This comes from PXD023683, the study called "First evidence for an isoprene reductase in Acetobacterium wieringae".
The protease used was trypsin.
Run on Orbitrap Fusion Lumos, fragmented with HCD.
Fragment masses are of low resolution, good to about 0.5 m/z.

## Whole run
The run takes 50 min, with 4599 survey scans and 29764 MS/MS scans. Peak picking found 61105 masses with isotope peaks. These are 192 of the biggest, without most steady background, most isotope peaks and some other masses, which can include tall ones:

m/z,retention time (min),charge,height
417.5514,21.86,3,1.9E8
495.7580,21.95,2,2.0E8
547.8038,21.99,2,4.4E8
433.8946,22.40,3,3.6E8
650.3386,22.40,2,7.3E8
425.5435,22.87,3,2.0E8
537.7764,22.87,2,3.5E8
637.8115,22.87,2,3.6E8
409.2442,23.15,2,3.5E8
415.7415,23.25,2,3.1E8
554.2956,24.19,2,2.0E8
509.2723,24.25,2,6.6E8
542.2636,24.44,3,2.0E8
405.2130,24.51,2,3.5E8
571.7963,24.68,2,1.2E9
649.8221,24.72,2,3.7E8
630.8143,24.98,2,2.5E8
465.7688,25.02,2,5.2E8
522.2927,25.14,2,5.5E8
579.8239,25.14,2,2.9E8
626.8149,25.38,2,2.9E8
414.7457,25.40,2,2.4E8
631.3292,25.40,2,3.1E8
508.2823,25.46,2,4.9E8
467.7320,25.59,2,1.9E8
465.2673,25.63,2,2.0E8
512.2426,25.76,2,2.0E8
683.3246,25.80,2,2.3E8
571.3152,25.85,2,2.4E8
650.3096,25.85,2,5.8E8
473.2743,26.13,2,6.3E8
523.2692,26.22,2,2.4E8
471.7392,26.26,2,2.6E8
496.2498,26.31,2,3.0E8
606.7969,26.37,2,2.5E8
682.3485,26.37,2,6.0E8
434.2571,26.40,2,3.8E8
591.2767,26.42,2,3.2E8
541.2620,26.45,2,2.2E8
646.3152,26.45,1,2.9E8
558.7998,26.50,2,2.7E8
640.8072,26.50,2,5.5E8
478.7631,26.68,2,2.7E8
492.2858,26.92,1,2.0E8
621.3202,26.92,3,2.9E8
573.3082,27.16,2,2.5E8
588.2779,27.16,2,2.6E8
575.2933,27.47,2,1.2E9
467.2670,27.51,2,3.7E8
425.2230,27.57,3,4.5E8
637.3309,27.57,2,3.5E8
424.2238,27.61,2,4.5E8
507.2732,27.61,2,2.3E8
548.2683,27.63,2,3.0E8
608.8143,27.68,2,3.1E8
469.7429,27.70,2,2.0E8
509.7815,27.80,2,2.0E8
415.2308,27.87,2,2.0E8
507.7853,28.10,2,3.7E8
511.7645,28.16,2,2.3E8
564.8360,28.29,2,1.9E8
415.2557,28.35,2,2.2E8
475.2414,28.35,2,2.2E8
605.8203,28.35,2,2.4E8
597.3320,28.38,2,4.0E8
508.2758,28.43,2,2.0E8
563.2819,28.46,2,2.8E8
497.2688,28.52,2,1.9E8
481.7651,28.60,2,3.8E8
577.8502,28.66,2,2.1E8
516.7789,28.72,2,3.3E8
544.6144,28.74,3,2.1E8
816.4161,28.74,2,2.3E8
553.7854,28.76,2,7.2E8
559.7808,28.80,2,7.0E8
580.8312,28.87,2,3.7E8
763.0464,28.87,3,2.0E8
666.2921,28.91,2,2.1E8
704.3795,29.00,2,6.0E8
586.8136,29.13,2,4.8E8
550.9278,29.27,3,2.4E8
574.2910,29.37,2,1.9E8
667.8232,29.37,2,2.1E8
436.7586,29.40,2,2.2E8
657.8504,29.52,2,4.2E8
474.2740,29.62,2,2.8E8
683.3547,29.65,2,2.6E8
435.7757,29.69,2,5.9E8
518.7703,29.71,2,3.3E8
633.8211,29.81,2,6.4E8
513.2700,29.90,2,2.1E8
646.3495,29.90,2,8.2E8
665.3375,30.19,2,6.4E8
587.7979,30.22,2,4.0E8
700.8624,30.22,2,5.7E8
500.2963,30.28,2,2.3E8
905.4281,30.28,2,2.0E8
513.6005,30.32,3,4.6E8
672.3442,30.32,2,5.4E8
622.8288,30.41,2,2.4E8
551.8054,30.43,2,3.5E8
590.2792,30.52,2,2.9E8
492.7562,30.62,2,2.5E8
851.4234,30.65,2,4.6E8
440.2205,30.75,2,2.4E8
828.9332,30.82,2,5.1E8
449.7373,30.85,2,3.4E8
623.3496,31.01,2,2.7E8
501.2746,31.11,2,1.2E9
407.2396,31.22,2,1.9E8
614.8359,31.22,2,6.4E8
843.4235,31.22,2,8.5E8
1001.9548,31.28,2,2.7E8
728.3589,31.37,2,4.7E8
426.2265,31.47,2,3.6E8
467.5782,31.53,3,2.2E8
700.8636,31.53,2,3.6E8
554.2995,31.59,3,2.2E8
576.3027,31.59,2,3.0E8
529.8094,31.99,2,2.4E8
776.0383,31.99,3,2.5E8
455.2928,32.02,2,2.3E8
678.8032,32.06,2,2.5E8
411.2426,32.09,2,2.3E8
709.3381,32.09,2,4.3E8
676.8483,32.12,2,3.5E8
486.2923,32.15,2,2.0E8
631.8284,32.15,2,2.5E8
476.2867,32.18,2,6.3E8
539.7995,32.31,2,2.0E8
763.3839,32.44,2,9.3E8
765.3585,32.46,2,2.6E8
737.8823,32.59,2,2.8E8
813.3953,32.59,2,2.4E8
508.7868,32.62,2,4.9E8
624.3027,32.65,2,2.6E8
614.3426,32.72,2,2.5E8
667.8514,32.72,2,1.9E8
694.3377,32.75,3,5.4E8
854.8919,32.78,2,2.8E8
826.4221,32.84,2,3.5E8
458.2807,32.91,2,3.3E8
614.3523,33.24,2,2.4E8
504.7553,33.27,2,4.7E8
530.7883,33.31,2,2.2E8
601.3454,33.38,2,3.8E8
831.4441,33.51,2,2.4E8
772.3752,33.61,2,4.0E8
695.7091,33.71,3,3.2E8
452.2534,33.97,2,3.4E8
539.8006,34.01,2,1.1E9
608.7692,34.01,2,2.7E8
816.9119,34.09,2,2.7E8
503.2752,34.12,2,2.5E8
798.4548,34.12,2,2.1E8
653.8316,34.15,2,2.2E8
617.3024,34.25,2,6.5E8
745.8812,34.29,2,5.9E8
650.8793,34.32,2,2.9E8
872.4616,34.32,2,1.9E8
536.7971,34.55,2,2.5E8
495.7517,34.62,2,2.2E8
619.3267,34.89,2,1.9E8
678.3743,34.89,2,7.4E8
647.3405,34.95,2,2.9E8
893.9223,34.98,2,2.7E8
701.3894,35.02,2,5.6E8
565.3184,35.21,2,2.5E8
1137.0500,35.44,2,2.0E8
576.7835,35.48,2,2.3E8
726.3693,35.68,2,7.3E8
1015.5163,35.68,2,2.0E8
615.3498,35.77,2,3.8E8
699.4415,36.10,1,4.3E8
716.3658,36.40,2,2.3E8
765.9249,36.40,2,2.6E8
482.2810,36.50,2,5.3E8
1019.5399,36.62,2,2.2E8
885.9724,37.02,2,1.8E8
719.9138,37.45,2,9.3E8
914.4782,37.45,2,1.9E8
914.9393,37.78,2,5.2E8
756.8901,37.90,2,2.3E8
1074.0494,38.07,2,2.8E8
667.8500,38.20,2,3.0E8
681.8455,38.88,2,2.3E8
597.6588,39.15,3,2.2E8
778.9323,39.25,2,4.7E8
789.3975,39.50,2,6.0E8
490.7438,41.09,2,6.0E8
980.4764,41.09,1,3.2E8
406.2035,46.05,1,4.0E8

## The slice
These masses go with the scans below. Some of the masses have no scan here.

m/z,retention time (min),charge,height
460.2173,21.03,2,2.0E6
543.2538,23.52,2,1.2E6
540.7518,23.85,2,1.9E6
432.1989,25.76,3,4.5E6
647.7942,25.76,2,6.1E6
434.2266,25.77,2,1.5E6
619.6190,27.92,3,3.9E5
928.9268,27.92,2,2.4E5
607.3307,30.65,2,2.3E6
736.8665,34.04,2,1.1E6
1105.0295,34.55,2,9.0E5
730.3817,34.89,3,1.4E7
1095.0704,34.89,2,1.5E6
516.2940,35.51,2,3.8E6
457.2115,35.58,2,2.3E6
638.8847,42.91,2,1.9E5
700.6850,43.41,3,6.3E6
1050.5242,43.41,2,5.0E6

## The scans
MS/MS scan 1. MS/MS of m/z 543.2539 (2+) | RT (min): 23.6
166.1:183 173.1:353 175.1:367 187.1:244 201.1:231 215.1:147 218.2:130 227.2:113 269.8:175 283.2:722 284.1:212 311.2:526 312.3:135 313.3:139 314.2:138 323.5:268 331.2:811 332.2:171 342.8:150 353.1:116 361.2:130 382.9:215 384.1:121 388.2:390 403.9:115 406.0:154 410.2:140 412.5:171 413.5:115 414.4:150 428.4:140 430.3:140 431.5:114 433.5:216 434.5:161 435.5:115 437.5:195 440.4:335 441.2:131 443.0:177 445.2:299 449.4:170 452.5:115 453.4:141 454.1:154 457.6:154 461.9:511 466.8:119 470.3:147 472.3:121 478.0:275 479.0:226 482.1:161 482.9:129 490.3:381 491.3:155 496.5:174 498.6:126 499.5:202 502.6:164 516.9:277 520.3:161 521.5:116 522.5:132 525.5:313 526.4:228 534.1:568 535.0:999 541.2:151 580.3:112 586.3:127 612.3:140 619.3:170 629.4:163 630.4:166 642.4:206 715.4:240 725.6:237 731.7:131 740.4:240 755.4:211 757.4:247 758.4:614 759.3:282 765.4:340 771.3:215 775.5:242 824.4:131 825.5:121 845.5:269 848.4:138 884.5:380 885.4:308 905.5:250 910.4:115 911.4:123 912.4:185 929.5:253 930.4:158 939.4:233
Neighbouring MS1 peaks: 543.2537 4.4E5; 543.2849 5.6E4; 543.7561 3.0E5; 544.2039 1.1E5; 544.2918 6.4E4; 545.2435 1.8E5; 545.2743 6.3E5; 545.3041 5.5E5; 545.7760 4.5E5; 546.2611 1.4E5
Peak identities:
| m/z | ion |
|---|---|
| 331.2 | y2+ |
| 283.2 | a2+ |
| 534.1 | p-H2O++ |
| 311.2 | b2+ |
| 461.9 | y7++ |
| 388.2 | y6++ |
| 175.1 | y1+ |
| 440.4 | b3+ |
| 757.4 | y6-H2O+ |
| 775.5 | y6+ |
| 441.2 | b3+ iso1 |
| 911.4 | b7+ |
Proposed peptide: YFEEADRR
ID confidence: likely

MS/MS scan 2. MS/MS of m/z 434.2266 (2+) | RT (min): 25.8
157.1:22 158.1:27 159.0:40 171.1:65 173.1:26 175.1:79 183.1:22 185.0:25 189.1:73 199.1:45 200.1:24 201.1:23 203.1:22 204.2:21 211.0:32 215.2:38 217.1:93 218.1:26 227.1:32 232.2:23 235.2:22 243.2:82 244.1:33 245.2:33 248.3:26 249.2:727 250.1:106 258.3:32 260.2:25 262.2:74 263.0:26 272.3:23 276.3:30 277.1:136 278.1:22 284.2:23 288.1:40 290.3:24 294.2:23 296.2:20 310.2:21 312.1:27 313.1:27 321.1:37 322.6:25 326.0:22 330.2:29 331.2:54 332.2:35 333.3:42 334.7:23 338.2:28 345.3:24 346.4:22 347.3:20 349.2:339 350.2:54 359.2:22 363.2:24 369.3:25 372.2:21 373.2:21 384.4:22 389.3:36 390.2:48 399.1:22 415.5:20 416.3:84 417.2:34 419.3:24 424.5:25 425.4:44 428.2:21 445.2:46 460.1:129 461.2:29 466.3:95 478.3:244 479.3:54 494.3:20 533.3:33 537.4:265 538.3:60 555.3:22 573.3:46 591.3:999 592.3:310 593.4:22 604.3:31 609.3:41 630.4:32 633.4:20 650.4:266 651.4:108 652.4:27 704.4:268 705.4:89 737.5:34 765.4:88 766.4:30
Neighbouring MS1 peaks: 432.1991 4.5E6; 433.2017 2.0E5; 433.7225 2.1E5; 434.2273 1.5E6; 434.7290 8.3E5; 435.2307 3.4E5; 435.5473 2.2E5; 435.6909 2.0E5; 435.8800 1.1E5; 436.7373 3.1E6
Peak identities:
| m/z | ion |
|---|---|
| 591.3 | y5+ |
| 249.2 | a2+ |
| 349.2 | y3+ |
| 592.3 | y5+ iso1 |
| 704.4 | y6+ |
| 478.3 | y4+ |
| 277.1 | b2+ |
| 460.1 | y4-H2O+ |
| 705.4 | y6+ iso1 |
| 262.2 | y2+ |
| 350.2 | y3+ iso1 |
| 479.3 | y4+ iso1 |
| 331.2 | y3-H2O+ |
| 390.2 | b3+ |
| 573.3 | y5-H2O+ |
| 245.2 | y2-NH3+ |
| 372.2 | b3-H2O+ |
Proposed peptide: YIIESDK
ID confidence: probable

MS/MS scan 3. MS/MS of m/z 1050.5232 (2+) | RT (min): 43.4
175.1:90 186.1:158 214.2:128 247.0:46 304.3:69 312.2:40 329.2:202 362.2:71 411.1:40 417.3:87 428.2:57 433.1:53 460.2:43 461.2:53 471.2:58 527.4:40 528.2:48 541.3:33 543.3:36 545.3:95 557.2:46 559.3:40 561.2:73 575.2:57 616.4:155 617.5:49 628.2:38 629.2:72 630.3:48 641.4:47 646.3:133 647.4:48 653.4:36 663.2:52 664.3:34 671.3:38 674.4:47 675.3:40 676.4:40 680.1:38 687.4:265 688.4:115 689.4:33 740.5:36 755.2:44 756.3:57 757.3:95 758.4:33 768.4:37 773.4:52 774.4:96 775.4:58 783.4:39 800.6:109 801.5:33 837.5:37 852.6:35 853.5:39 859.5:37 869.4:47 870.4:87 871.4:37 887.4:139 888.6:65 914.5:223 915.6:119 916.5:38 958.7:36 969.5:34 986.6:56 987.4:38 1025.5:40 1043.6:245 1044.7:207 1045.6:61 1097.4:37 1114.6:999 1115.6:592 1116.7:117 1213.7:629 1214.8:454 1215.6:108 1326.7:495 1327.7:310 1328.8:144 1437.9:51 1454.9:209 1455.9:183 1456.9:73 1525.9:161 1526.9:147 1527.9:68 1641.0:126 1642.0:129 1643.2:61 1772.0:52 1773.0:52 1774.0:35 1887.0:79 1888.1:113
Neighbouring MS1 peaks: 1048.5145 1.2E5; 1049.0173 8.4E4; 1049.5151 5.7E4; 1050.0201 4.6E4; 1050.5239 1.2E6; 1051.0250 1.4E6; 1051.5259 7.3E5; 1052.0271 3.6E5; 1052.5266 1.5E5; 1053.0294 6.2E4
Peak identities:
| m/z | ion |
|---|---|
| 1114.6 | y10+ |
| 1213.7 | y11+ |
| 1115.6 | y10+ iso1 |
| 1326.7 | y12+ |
| 1214.8 | y11+ iso1 |
| 1327.7 | y12+ iso1 |
| 687.4 | y6+ |
| 1043.6 | y9+ |
| 914.5 | y8+ |
| 1454.9 | y13+ |
| 1044.7 | y9+ iso1 |
| 329.2 | b3+ |
| 1455.9 | y13+ iso1 |
| 1525.9 | y14+ |
| 186.1 | a2+ |
| 616.4 | y5+ |
| 1526.9 | y14+ iso1 |
| 887.4 | b8+ |
| 646.3 | b6+ |
| 1642.0 | y15+ iso1 |
| 214.2 | b2+ |
| 1641.0 | y15+ |
| 915.6 | y8+ iso1 |
| 688.4 | y6+ iso1 |
| 1888.1 | y17+ iso1 |
| 800.6 | y7+ |
| 774.4 | b7+ |
| 545.3 | y4+ |
| 757.3 | b7-NH3+ |
| 175.1 | y1+ |
| 870.4 | b8-NH3+ |
| 417.3 | y3+ |
| 1887.0 | y17+ |
| 629.2 | b6-NH3+ |
| 304.3 | y2+ |
| 888.6 | b8+ iso1 |
| 775.4 | b7+ iso1 |
| 575.2 | b5+ |
| 756.3 | b7-H2O+ |
| 986.6 | b9+ |
| 1773.0 | y16+ iso1 |
| 1772.0 | y16+ |
| 1437.9 | y13-NH3+ |
| 617.5 | y5+ iso1 |
| 647.4 | b6+ iso1 |
| 869.4 | b8-H2O+ |
| 557.2 | b5-H2O+ |
| 460.2 | b4+ |
| 527.4 | y4-H2O+ |
| 1025.5 | y9-H2O+ |
| 312.2 | b3-NH3+ |
| 783.4 | y7-NH3+ |
| 628.2 | b6-H2O+ |
| 987.4 | b9+ iso1 |
| 859.5 | a8+ |
| 871.4 | b8-NH3+ iso1 |
| 969.5 | b9-NH3+ |
| 801.5 | y7+ iso1 |
| 758.4 | b7-NH3+ iso1 |
Proposed peptide: NVDMDAQLVAENIAAQLER
ID confidence: confident

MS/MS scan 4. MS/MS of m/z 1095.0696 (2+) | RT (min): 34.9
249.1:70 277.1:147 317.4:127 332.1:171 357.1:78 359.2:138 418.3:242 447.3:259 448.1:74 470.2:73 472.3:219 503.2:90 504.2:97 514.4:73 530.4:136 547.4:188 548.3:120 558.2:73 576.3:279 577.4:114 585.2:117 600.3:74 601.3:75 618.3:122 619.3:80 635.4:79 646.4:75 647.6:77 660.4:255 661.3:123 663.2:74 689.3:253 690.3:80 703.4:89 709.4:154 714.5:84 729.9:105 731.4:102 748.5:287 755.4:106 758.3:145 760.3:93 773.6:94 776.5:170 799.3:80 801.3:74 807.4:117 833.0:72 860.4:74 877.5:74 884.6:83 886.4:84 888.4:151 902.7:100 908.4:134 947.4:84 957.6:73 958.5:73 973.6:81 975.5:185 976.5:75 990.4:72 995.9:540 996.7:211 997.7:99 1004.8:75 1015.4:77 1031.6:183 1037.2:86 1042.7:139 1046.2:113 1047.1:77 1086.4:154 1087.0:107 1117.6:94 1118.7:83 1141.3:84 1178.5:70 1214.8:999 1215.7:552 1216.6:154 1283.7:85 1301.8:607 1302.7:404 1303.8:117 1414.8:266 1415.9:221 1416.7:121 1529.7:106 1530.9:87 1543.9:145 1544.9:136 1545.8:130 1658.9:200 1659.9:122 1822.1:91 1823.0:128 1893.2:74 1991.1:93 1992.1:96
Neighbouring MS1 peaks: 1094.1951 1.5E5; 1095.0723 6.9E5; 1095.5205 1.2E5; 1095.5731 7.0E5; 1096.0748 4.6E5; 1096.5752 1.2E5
Peak identities:
| m/z | ion |
|---|---|
| 1214.8 | y11+ |
| 1301.8 | y12+ |
| 1215.7 | y11+ iso1 |
| 995.9 | y18++ |
| 1302.7 | y12+ iso1 |
| 1414.8 | y13+ |
| 660.4 | y6+ |
| 418.3 | y4+ |
| 1415.9 | y13+ iso1 |
| 1658.9 | y15+ |
| 547.4 | y5+ |
| 975.5 | b9+ |
| 1086.4 | p-H2O++ |
| 888.4 | b8+ |
| 1543.9 | y14+ |
| 758.3 | b7-NH3+ |
| 530.4 | y5-NH3+ |
| 1544.9 | y14+ iso1 |
| 317.4 | y3+ |
| 661.3 | y6+ iso1 |
| 1659.9 | y15+ iso1 |
| 1529.7 | b14+ |
| 902.7 | y8+ or y16-H2O++ |
| 773.6 | y7+ |
| 1117.6 | y10+ |
| 1822.1 | y16+ |
| 1283.7 | y12-H2O+ |
| 947.4 | a9+ or y17++ |
| 1118.7 | y10+ iso1 |
| 884.6 | y8-H2O+ |
| 635.4 | b12-H2O++ |
| 646.4 | b6+ |
| 976.5 | b9+ iso1 |
| 1893.2 | y17+ |
| 860.4 | a8+ |
| 957.6 | b9-H2O+ |
| 514.4 | b5-NH3+ |
Proposed peptide: KAPAYDELSPSQELLETGIK
ID confidence: confident

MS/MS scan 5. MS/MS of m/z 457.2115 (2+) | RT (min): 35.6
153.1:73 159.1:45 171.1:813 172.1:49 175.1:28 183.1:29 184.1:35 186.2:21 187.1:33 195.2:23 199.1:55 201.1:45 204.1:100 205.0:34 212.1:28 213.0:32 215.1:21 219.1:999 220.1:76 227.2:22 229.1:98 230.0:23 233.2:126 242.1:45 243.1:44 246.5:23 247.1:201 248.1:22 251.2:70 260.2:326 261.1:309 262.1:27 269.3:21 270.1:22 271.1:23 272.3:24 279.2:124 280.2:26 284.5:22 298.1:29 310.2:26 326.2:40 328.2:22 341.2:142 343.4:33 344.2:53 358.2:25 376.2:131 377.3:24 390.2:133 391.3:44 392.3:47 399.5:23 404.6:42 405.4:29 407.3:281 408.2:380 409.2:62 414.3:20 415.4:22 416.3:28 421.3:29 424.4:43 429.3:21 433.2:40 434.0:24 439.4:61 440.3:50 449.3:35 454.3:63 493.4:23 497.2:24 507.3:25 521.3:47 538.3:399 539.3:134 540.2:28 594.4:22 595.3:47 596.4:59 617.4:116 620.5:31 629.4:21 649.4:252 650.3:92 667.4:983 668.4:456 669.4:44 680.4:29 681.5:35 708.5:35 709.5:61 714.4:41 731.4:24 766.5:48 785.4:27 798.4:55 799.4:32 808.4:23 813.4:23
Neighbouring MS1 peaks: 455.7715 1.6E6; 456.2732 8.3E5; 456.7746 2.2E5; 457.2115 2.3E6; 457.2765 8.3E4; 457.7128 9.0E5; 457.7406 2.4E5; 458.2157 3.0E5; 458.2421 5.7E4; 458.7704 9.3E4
Peak identities:
| m/z | ion |
|---|---|
| 219.1 | a2+ |
| 667.4 | y5+ |
| 668.4 | y5+ iso1 |
| 538.3 | y4+ |
| 260.2 | y2+ |
| 407.3 | y3+ |
| 649.4 | y5-H2O+ |
| 247.1 | b2+ |
| 539.3 | y4+ iso1 |
| 390.2 | y3-NH3+ |
| 376.2 | b3+ |
| 229.1 | b2-H2O+ |
| 798.4 | y6+ |
| 521.3 | y4-NH3+ |
| 391.3 | y3-NH3+ iso1 |
| 799.4 | y6+ iso1 |
| 358.2 | b3-H2O+ |
| 377.3 | b3+ iso1 |
Proposed peptide: DMEMFLK
ID confidence: probable

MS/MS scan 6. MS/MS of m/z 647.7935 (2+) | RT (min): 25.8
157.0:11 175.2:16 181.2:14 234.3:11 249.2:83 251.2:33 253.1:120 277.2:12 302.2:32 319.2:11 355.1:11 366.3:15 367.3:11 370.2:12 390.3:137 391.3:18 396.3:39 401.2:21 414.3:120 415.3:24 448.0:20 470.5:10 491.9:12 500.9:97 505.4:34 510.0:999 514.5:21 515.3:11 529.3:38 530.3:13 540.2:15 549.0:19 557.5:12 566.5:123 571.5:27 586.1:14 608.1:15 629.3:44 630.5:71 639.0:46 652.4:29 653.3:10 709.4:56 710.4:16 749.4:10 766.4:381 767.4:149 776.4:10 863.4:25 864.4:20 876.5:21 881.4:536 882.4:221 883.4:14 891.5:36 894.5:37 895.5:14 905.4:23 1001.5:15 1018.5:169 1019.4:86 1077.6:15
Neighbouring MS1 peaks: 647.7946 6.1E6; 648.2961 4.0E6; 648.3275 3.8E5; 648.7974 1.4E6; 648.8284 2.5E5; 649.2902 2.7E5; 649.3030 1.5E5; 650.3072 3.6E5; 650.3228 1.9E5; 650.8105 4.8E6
Peak identities:
| m/z | ion |
|---|---|
| 510.0 | y10++ |
| 881.4 | y9+ |
| 766.4 | y8+ |
| 882.4 | y9+ iso1 |
| 1018.5 | y10+ |
| 767.4 | y8+ iso1 |
| 390.3 | y4+ |
| 566.5 | y11++ |
| 414.3 | b3+ |
| 500.9 | y10-H2O++ |
| 1019.4 | y10+ iso1 |
| 249.2 | a2+ |
| 709.4 | y7+ |
| 639.0 | p-H2O++ |
| 396.3 | b3-H2O+ |
| 529.3 | b4+ |
| 505.4 | y5+ |
| 302.2 | y3-NH3+ |
| 652.4 | y6+ |
| 863.4 | y9-H2O+ |
| 415.3 | b3+ iso1 |
| 905.4 | b8+ |
| 391.3 | y4+ iso1 |
| 710.4 | y7+ iso1 |
| 530.3 | b4+ iso1 |
| 319.2 | y3+ |
| 653.3 | y6+ iso1 |
Proposed peptide: YLHDGGFDASGR
ID confidence: confident

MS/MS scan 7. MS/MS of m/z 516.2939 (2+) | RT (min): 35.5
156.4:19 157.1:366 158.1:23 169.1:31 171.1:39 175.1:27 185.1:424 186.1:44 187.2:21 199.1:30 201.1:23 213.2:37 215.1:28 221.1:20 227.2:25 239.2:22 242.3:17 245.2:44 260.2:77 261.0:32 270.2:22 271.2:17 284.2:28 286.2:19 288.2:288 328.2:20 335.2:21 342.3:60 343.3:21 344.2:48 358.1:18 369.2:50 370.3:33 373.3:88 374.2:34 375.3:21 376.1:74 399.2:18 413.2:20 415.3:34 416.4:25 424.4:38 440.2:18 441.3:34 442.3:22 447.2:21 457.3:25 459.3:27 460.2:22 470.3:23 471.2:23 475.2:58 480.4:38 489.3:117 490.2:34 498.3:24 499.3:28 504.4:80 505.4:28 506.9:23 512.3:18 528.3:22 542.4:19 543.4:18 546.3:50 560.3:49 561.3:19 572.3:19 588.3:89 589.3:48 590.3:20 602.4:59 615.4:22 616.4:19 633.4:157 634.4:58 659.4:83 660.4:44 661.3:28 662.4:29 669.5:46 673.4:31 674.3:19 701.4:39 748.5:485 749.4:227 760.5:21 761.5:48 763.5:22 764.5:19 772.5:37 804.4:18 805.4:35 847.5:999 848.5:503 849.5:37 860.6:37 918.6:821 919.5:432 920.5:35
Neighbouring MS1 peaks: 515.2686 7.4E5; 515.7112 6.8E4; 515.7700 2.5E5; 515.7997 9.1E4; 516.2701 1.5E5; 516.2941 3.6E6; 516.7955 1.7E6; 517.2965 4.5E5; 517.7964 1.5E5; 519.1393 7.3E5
Peak identities:
| m/z | ion |
|---|---|
| 847.5 | y7+ |
| 918.6 | y8+ |
| 848.5 | y7+ iso1 |
| 748.5 | y6+ |
| 919.5 | y8+ iso1 |
| 185.1 | b2+ |
| 157.1 | a2+ |
| 749.4 | y6+ iso1 |
| 633.4 | y5+ |
| 373.3 | y3+ |
| 659.4 | b6+ |
| 504.4 | y4+ |
| 260.2 | y2+ |
| 634.4 | y5+ iso1 |
| 660.4 | b6+ iso1 |
| 772.5 | b7+ |
| 284.2 | b3+ |
| 505.4 | y4+ iso1 |
| 528.3 | b5+ |
| 615.4 | y5-H2O+ |
| 399.2 | b4+ |
Proposed peptide: IAVDEMLLK
ID confidence: confident

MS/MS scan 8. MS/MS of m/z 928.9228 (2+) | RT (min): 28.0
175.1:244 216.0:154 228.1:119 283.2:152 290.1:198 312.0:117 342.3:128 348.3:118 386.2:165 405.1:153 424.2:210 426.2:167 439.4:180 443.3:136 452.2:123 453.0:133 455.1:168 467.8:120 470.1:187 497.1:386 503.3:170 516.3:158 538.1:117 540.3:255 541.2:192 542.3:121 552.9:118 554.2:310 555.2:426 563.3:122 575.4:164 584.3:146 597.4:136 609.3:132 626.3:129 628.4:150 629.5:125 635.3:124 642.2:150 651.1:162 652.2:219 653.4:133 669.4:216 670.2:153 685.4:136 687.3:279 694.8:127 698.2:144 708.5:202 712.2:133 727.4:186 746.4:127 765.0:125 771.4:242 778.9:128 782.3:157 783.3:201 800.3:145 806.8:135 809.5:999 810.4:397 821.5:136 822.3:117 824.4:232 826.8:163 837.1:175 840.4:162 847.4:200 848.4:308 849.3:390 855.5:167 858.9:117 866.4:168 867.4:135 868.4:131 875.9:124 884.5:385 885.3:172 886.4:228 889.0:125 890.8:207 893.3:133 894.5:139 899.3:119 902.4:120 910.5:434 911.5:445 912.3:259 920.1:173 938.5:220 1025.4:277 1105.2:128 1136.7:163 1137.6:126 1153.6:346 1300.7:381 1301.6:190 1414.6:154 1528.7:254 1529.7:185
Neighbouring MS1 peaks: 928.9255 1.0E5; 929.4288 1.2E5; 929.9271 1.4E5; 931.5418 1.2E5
Peak identities:
| m/z | ion |
|---|---|
| 809.5 | y7+ |
| 810.4 | y7+ iso1 |
| 1300.7 | y11+ |
| 1153.6 | y10+ |
| 1025.4 | y9+ |
| 540.3 | b5-NH3+ |
| 1528.7 | y13+ |
| 175.1 | y1+ |
| 938.5 | y8+ |
| 290.1 | y2+ |
| 1301.6 | y11+ iso1 |
| 1529.7 | y13+ iso1 |
| 920.1 | p-H2O++ |
| 426.2 | b4-NH3+ |
| 575.4 | y5+ |
| 651.1 | y11++ |
| 1414.6 | y12+ |
| 216.0 | b2+ |
| 405.1 | y3+ |
| 821.5 | y14++ |
| 443.3 | b4+ |
| 765.0 | y13++ |
Proposed peptide: NTLNNFQSEPHGIDDR
ID confidence: probable

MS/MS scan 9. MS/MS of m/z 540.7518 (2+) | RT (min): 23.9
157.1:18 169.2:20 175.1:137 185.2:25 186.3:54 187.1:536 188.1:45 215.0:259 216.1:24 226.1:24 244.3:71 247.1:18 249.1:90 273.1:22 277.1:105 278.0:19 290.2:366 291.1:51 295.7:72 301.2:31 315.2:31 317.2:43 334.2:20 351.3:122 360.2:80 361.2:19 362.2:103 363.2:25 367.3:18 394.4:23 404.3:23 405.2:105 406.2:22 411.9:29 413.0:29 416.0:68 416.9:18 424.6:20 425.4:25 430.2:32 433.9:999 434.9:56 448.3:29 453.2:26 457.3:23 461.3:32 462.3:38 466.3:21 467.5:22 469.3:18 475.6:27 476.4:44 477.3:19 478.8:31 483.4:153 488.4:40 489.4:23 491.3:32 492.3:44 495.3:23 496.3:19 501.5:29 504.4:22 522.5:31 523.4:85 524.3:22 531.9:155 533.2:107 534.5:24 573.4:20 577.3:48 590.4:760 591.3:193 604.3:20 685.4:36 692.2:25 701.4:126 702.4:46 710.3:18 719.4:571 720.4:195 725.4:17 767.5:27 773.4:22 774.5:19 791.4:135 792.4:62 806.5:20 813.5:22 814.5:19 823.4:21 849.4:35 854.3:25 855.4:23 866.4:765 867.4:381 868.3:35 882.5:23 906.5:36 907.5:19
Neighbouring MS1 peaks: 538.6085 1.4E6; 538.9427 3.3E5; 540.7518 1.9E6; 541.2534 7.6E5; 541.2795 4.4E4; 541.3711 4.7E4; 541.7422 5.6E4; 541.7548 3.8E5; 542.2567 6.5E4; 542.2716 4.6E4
Peak identities:
| m/z | ion |
|---|---|
| 433.9 | y7++ |
| 866.4 | y7+ |
| 590.4 | y5+ |
| 719.4 | y6+ |
| 187.1 | a2+ |
| 867.4 | y7+ iso1 |
| 290.2 | y2+ |
| 215.0 | b2+ |
| 720.4 | y6+ iso1 |
| 591.3 | y5+ iso1 |
| 531.9 | p-H2O++ |
| 483.4 | y8++ |
| 175.1 | y1+ |
| 791.4 | b7+ |
| 701.4 | y6-H2O+ |
| 351.3 | y6-H2O++ |
| 533.2 | y4+ |
| 405.2 | y3+ |
| 362.2 | b3+ |
| 792.4 | b7+ iso1 |
| 906.5 | b8+ |
| 849.4 | y7-NH3+ |
| 491.3 | b4+ |
| 363.2 | b3+ iso1 |
| 773.4 | b7-H2O+ |
| 406.2 | y3+ iso1 |
| 273.1 | y2-NH3+ |
| 334.2 | a3+ |
| 907.5 | b8+ iso1 |
Proposed peptide: DVFEGKDDR
ID confidence: confident

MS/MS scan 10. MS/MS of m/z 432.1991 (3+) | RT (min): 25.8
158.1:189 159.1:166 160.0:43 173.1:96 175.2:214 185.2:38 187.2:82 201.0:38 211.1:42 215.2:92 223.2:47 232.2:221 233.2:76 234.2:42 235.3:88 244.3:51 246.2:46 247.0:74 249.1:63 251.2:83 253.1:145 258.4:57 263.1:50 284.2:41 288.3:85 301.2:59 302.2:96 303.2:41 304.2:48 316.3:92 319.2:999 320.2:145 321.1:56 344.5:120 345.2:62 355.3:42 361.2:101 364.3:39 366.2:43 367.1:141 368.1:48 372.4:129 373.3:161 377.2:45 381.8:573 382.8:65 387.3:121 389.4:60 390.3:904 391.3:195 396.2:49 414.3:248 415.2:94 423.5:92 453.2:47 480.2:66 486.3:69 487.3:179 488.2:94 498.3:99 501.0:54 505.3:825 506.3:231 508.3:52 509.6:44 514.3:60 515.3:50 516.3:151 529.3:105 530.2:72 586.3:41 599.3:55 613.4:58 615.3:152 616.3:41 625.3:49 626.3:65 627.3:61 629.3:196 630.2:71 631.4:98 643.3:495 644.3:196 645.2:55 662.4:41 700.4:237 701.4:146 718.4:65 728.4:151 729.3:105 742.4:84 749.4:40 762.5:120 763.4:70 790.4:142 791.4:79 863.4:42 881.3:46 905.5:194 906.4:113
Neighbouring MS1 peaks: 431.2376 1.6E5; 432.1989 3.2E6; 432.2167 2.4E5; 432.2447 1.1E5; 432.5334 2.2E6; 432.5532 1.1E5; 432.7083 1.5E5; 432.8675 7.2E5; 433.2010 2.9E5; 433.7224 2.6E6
The same neutral mass as scan 6, in a different charge state and at about the same time. Recurring here: scan 6's b3+, b4+, b8+, y3+, y4+, y5+ and y9+.
Peak identities:
| m/z | ion |
|---|---|
| 319.2 | y3+ |
| 390.3 | y4+ |
| 505.3 | y5+ |
| 643.3 | b6+ |
| 414.3 | b3+ |
| 506.3 | y5+ iso1 |
| 232.2 | y2+ |
| 175.2 | y1+ |
| 644.3 | b6+ iso1 |
| 391.3 | y4+ iso1 |
| 905.5 | b8+ |
| 158.1 | y1-NH3+ |
| 487.3 | y5-H2O+ |
| 253.1 | y5++ |
| 790.4 | b7+ |
| 906.4 | b8+ iso1 |
| 529.3 | b4+ |
| 302.2 | y3-NH3+ |
| 415.2 | b3+ iso1 |
| 215.2 | y2-NH3+ |
| 791.4 | b7+ iso1 |
| 301.2 | y3-H2O+ |
| 625.3 | b6-H2O+ |
| 881.3 | y9+ |
| 355.3 | y7++ |
| 586.3 | b5+ |
Proposed peptide: YLHDGGFDASGR
ID confidence: confident

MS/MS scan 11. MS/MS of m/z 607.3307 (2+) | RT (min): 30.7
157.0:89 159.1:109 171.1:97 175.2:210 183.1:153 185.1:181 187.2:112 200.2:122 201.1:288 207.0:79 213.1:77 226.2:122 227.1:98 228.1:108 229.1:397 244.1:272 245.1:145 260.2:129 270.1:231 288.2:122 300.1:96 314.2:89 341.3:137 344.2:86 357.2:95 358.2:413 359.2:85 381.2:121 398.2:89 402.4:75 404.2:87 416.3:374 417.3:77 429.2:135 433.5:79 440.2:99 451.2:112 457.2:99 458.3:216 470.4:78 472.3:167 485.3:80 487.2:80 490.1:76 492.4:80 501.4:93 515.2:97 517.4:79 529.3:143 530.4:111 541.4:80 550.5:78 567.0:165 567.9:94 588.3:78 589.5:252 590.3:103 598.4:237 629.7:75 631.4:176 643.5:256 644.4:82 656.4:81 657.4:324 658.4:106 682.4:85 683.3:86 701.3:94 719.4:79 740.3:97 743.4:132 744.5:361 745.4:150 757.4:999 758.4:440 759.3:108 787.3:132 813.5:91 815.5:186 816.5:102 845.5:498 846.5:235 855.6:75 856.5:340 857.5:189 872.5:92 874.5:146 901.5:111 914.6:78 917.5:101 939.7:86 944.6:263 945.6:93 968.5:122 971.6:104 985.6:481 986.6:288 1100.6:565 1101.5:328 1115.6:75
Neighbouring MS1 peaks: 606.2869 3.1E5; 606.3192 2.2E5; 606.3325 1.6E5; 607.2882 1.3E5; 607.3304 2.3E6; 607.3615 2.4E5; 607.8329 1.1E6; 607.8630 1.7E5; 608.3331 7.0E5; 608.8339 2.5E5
Peak identities:
| m/z | ion |
|---|---|
| 757.4 | y7+ |
| 1100.6 | y10+ |
| 985.6 | y9+ |
| 758.4 | y7+ iso1 |
| 358.2 | b3+ |
| 229.1 | b2+ |
| 416.3 | y4+ |
| 856.5 | y8+ |
| 1101.5 | y10+ iso1 |
| 986.6 | y9+ iso1 |
| 201.1 | a2+ |
| 643.5 | y6+ |
| 598.4 | p-H2O++ |
| 175.2 | y1+ |
| 857.5 | y8+ iso1 |
| 529.3 | y5+ |
| 341.3 | y3-H2O+ |
| 968.5 | y9-NH3+ |
| 288.2 | y2+ |
| 457.2 | b4+ |
| 359.2 | b3+ iso1 |
| 644.4 | y6+ iso1 |
| 417.3 | y4+ iso1 |
| 855.6 | b8+ |
Proposed peptide: IDEVNNLGAIR
ID confidence: confident

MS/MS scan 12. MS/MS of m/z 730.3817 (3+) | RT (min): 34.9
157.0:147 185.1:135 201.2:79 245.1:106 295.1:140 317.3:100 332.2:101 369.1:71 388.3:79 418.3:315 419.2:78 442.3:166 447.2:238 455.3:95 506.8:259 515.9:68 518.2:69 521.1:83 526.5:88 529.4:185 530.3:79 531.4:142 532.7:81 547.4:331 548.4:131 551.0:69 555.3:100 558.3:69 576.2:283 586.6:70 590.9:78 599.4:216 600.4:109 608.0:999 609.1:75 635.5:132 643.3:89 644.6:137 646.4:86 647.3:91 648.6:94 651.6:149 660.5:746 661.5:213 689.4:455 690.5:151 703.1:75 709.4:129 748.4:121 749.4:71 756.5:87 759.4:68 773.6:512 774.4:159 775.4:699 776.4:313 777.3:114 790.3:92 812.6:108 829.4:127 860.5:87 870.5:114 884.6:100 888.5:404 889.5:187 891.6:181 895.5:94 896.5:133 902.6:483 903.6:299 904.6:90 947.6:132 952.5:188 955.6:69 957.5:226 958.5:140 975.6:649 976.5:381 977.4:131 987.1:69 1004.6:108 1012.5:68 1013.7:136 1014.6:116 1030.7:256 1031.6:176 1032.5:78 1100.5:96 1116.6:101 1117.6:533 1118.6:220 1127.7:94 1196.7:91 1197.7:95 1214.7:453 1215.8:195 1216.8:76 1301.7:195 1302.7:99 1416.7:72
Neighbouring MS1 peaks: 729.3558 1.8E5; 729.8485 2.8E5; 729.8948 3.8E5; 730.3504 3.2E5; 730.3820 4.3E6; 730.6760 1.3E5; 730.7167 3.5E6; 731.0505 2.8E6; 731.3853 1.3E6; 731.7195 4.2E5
The same neutral mass as scan 4, at another charge and at about the same time. The peaks in common include scan 4's y3+, y4+, y5+, y6+, y7+, y10+, y11+ and y12+.
Peak identities:
| m/z | ion |
|---|---|
| 608.0 | y11++ |
| 660.5 | y6+ |
| 775.4 | b7+ |
| 975.6 | b9+ |
| 1117.6 | y10+ |
| 773.6 | y7+ |
| 902.6 | y8+ |
| 1214.7 | y11+ |
| 888.5 | b8+ |
| 976.5 | b9+ iso1 |
| 547.4 | y5+ |
| 418.3 | y4+ |
| 776.4 | b7+ iso1 |
| 903.6 | y8+ iso1 |
| 1030.7 | y9+ |
| 957.5 | b9-H2O+ |
| 1118.6 | y10+ iso1 |
| 661.5 | y6+ iso1 |
| 1215.8 | y11+ iso1 |
| 1301.7 | y12+ |
| 889.5 | b8+ iso1 |
| 529.4 | y5-H2O+ |
| 1031.6 | y9+ iso1 |
| 774.4 | y7+ iso1 |
| 651.6 | y12++ |
| 531.4 | b5+ |
| 644.6 | b12++ |
| 635.5 | b12-H2O++ |
| 548.4 | y5+ iso1 |
| 870.5 | b8-H2O+ |
| 884.6 | y8-H2O+ |
| 317.3 | y3+ |
| 1302.7 | y12+ iso1 |
| 1197.7 | y11-NH3+ |
| 1196.7 | y11-H2O+ |
| 860.5 | a8+ |
| 756.5 | b14-H2O++ or y7-NH3+ |
| 646.4 | b6+ |
| 388.3 | b7++ |
| 530.3 | y5-H2O+ iso1 |
| 419.2 | y4+ iso1 |
| 1416.7 | b13+ |
| 515.9 | y9++ |
Proposed peptide: KAPAYDELSPSQELLETGIK
ID confidence: confident

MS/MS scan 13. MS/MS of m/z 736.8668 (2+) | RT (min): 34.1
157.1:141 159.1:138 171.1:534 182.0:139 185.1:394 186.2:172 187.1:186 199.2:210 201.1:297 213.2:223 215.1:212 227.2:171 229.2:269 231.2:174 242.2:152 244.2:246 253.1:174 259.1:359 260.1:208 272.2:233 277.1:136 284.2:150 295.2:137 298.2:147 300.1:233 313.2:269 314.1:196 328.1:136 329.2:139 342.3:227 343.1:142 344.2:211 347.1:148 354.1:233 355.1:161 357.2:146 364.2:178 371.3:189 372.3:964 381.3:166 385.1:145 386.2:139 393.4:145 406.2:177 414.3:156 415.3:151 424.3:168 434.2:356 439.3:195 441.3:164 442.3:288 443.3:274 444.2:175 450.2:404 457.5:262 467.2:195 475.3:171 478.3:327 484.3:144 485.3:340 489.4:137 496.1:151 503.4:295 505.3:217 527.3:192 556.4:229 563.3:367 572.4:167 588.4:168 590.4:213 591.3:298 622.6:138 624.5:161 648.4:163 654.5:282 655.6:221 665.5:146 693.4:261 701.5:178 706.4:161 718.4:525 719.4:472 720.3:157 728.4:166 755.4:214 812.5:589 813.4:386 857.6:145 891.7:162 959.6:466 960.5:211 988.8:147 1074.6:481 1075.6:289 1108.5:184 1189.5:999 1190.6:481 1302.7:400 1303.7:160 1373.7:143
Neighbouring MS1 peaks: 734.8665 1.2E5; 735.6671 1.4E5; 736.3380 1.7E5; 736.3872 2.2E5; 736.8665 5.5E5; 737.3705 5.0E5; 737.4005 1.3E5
Peak identities:
| m/z | ion |
|---|---|
| 1189.5 | y11+ |
| 812.5 | y8+ |
| 171.1 | b2+ |
| 718.4 | b7+ |
| 1074.6 | y10+ |
| 1190.6 | y11+ iso1 |
| 959.6 | y9+ |
| 1302.7 | y12+ |
| 813.4 | y8+ iso1 |
| 434.2 | y4+ |
| 1075.6 | y10+ iso1 |
| 654.5 | y6+ |
| 755.4 | y7+ |
| 960.5 | y9+ iso1 |
| 371.3 | a4+ |
| 1108.5 | b11-H2O+ |
| 381.3 | b4-H2O+ |
| 1303.7 | y12+ iso1 |
| 284.2 | b3+ |
| 347.1 | y3+ |
| 1373.7 | y13+ |
Proposed peptide: VAIDDFGTGYSSLK
ID confidence: confident

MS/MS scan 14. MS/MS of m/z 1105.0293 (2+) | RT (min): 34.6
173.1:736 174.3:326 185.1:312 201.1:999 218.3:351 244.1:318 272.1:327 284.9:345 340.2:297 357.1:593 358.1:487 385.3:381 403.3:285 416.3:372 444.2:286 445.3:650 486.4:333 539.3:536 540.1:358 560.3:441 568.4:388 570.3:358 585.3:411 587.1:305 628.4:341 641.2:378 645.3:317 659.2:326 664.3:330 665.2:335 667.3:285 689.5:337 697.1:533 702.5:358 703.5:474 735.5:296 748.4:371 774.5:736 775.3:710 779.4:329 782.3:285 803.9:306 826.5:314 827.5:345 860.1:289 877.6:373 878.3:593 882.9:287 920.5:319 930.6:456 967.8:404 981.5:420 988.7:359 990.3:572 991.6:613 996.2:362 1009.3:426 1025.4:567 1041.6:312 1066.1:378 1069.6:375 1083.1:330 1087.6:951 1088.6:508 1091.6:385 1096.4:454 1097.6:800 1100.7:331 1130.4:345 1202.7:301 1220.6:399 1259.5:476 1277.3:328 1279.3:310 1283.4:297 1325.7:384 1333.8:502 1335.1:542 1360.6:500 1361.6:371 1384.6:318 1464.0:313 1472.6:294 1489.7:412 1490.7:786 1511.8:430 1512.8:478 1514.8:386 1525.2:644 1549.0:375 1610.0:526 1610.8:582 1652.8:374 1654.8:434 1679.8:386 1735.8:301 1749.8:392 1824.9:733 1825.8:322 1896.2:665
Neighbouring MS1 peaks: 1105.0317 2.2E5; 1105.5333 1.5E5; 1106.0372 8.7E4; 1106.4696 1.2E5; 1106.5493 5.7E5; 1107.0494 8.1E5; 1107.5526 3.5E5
Peak identities:
| m/z | ion |
|---|---|
| 201.1 | b2+ |
| 774.5 | y7+ |
| 173.1 | a2+ |
| 1824.9 | y16+ |
| 445.3 | y4+ |
| 539.3 | b6-H2O+ |
| 1360.6 | y12+ |
| 1259.5 | y11+ |
| 1096.4 | p-H2O++ |
| 560.3 | y5+ |
| 1489.7 | y13+ |
| 385.3 | b4+ |
| 1652.8 | y14+ |
| 1361.6 | y12+ iso1 |
| 702.5 | b7-H2O+ |
| 218.3 | y2+ |
| 1130.4 | y10+ |
| 659.2 | y6+ |
| 1825.8 | y16+ iso1 |
| 1472.6 | y13-NH3+ |
Proposed peptide: TVLAGDYETENEIDVDNLAK
ID confidence: confident

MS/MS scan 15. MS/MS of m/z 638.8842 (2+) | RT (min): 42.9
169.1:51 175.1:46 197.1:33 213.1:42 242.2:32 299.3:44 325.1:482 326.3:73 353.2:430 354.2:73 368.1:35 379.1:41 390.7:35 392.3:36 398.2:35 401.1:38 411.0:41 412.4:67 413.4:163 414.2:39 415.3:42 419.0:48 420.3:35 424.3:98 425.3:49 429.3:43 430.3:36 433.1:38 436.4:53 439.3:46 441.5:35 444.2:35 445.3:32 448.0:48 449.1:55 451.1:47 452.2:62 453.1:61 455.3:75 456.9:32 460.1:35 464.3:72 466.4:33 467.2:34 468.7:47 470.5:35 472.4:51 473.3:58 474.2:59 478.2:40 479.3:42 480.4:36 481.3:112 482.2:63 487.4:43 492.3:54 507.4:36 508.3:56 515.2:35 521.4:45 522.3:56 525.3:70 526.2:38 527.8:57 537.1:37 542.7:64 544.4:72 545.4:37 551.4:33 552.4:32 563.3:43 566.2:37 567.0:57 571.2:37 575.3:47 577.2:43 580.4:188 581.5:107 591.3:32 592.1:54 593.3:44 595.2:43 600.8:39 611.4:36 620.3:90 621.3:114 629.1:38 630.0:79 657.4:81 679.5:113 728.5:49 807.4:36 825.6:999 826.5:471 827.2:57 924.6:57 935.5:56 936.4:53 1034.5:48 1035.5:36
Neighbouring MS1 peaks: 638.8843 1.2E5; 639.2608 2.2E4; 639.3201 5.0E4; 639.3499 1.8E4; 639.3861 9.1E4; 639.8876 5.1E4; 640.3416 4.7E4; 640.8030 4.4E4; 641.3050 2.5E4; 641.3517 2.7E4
Peak identities:
| m/z | ion |
|---|---|
| 825.6 | y8+ |
| 325.1 | a4+ |
| 826.5 | y8+ iso1 |
| 353.2 | b4+ |
| 413.4 | y8++ |
| 424.3 | a5+ |
| 620.3 | b7+ |
| 657.4 | y6+ |
| 455.3 | y4-H2O+ |
| 354.2 | b4+ iso1 |
| 544.4 | y5+ |
| 452.2 | b5+ |
| 473.3 | y4+ |
| 924.6 | y9+ |
| 728.5 | y7+ |
Proposed peptide: [Gln->pyro-Glu]-QAGLVPALAQVVK
ID confidence: probable

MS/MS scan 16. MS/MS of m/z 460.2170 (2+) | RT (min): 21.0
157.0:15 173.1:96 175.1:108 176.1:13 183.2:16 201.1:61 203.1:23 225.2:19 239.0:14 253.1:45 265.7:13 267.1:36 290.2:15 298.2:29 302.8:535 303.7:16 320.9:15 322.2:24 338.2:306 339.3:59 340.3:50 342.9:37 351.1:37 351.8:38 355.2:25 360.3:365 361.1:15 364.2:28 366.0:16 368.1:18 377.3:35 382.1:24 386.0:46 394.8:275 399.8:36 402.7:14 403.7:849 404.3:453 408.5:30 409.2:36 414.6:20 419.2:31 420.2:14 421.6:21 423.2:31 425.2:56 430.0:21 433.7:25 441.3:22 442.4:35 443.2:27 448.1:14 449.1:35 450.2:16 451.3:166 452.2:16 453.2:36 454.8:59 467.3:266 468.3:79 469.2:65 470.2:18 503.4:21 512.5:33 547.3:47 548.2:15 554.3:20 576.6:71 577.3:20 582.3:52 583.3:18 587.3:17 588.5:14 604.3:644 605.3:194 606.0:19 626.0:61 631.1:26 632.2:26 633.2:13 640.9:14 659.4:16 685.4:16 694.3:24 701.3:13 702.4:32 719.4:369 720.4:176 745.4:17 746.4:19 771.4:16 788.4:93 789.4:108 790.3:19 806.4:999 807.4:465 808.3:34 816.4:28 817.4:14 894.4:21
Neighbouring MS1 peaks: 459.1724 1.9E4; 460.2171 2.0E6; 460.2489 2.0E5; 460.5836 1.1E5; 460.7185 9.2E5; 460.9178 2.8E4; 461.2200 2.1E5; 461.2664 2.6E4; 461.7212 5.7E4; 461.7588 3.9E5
Peak identities:
| m/z | ion |
|---|---|
| 806.4 | y6+ |
| 403.7 | y6++ |
| 604.3 | y4+ |
| 302.8 | y4++ |
| 807.4 | y6+ iso1 |
| 719.4 | y5+ |
| 360.3 | y5++ |
| 338.2 | y2+ |
| 394.8 | y6-H2O++ |
| 467.3 | y3+ |
| 605.3 | y4+ iso1 |
| 720.4 | y5+ iso1 |
| 451.3 | p-H2O++ |
| 789.4 | y6-NH3+ |
| 175.1 | y1+ |
| 173.1 | a2+ |
| 788.4 | y6-H2O+ |
| 468.3 | y3+ iso1 |
| 201.1 | b2+ |
| 582.3 | b5+ |
| 453.2 | b4+ |
| 702.4 | y5-NH3+ |
| 298.2 | b3-H2O+ |
| 790.3 | y6-NH3+ iso1 |
| 583.3 | b5+ iso1 |
Proposed peptide: ISDHEYR
ID confidence: confident

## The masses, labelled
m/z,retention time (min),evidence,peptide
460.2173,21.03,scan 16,ISDHEYR
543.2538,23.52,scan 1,YFEEADRR (uncertain)
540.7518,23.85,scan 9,DVFEGKDDR
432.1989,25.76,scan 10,YLHDGGFDASGR
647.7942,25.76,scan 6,YLHDGGFDASGR
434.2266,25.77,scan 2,YIIESDK
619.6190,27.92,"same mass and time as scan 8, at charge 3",NTLNNFQSEPHGIDDR
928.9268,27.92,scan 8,NTLNNFQSEPHGIDDR
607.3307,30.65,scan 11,IDEVNNLGAIR
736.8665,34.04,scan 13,VAIDDFGTGYSSLK
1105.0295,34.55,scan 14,TVLAGDYETENEIDVDNLAK
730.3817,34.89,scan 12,KAPAYDELSPSQELLETGIK
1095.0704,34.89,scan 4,KAPAYDELSPSQELLETGIK
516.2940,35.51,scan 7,IAVDEMLLK
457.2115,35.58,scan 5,DMEMFLK
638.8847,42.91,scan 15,[Gln->pyro-Glu]-QAGLVPALAQVVK
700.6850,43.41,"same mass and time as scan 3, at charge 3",NVDMDAQLVAENIAAQLER
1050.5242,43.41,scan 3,NVDMDAQLVAENIAAQLER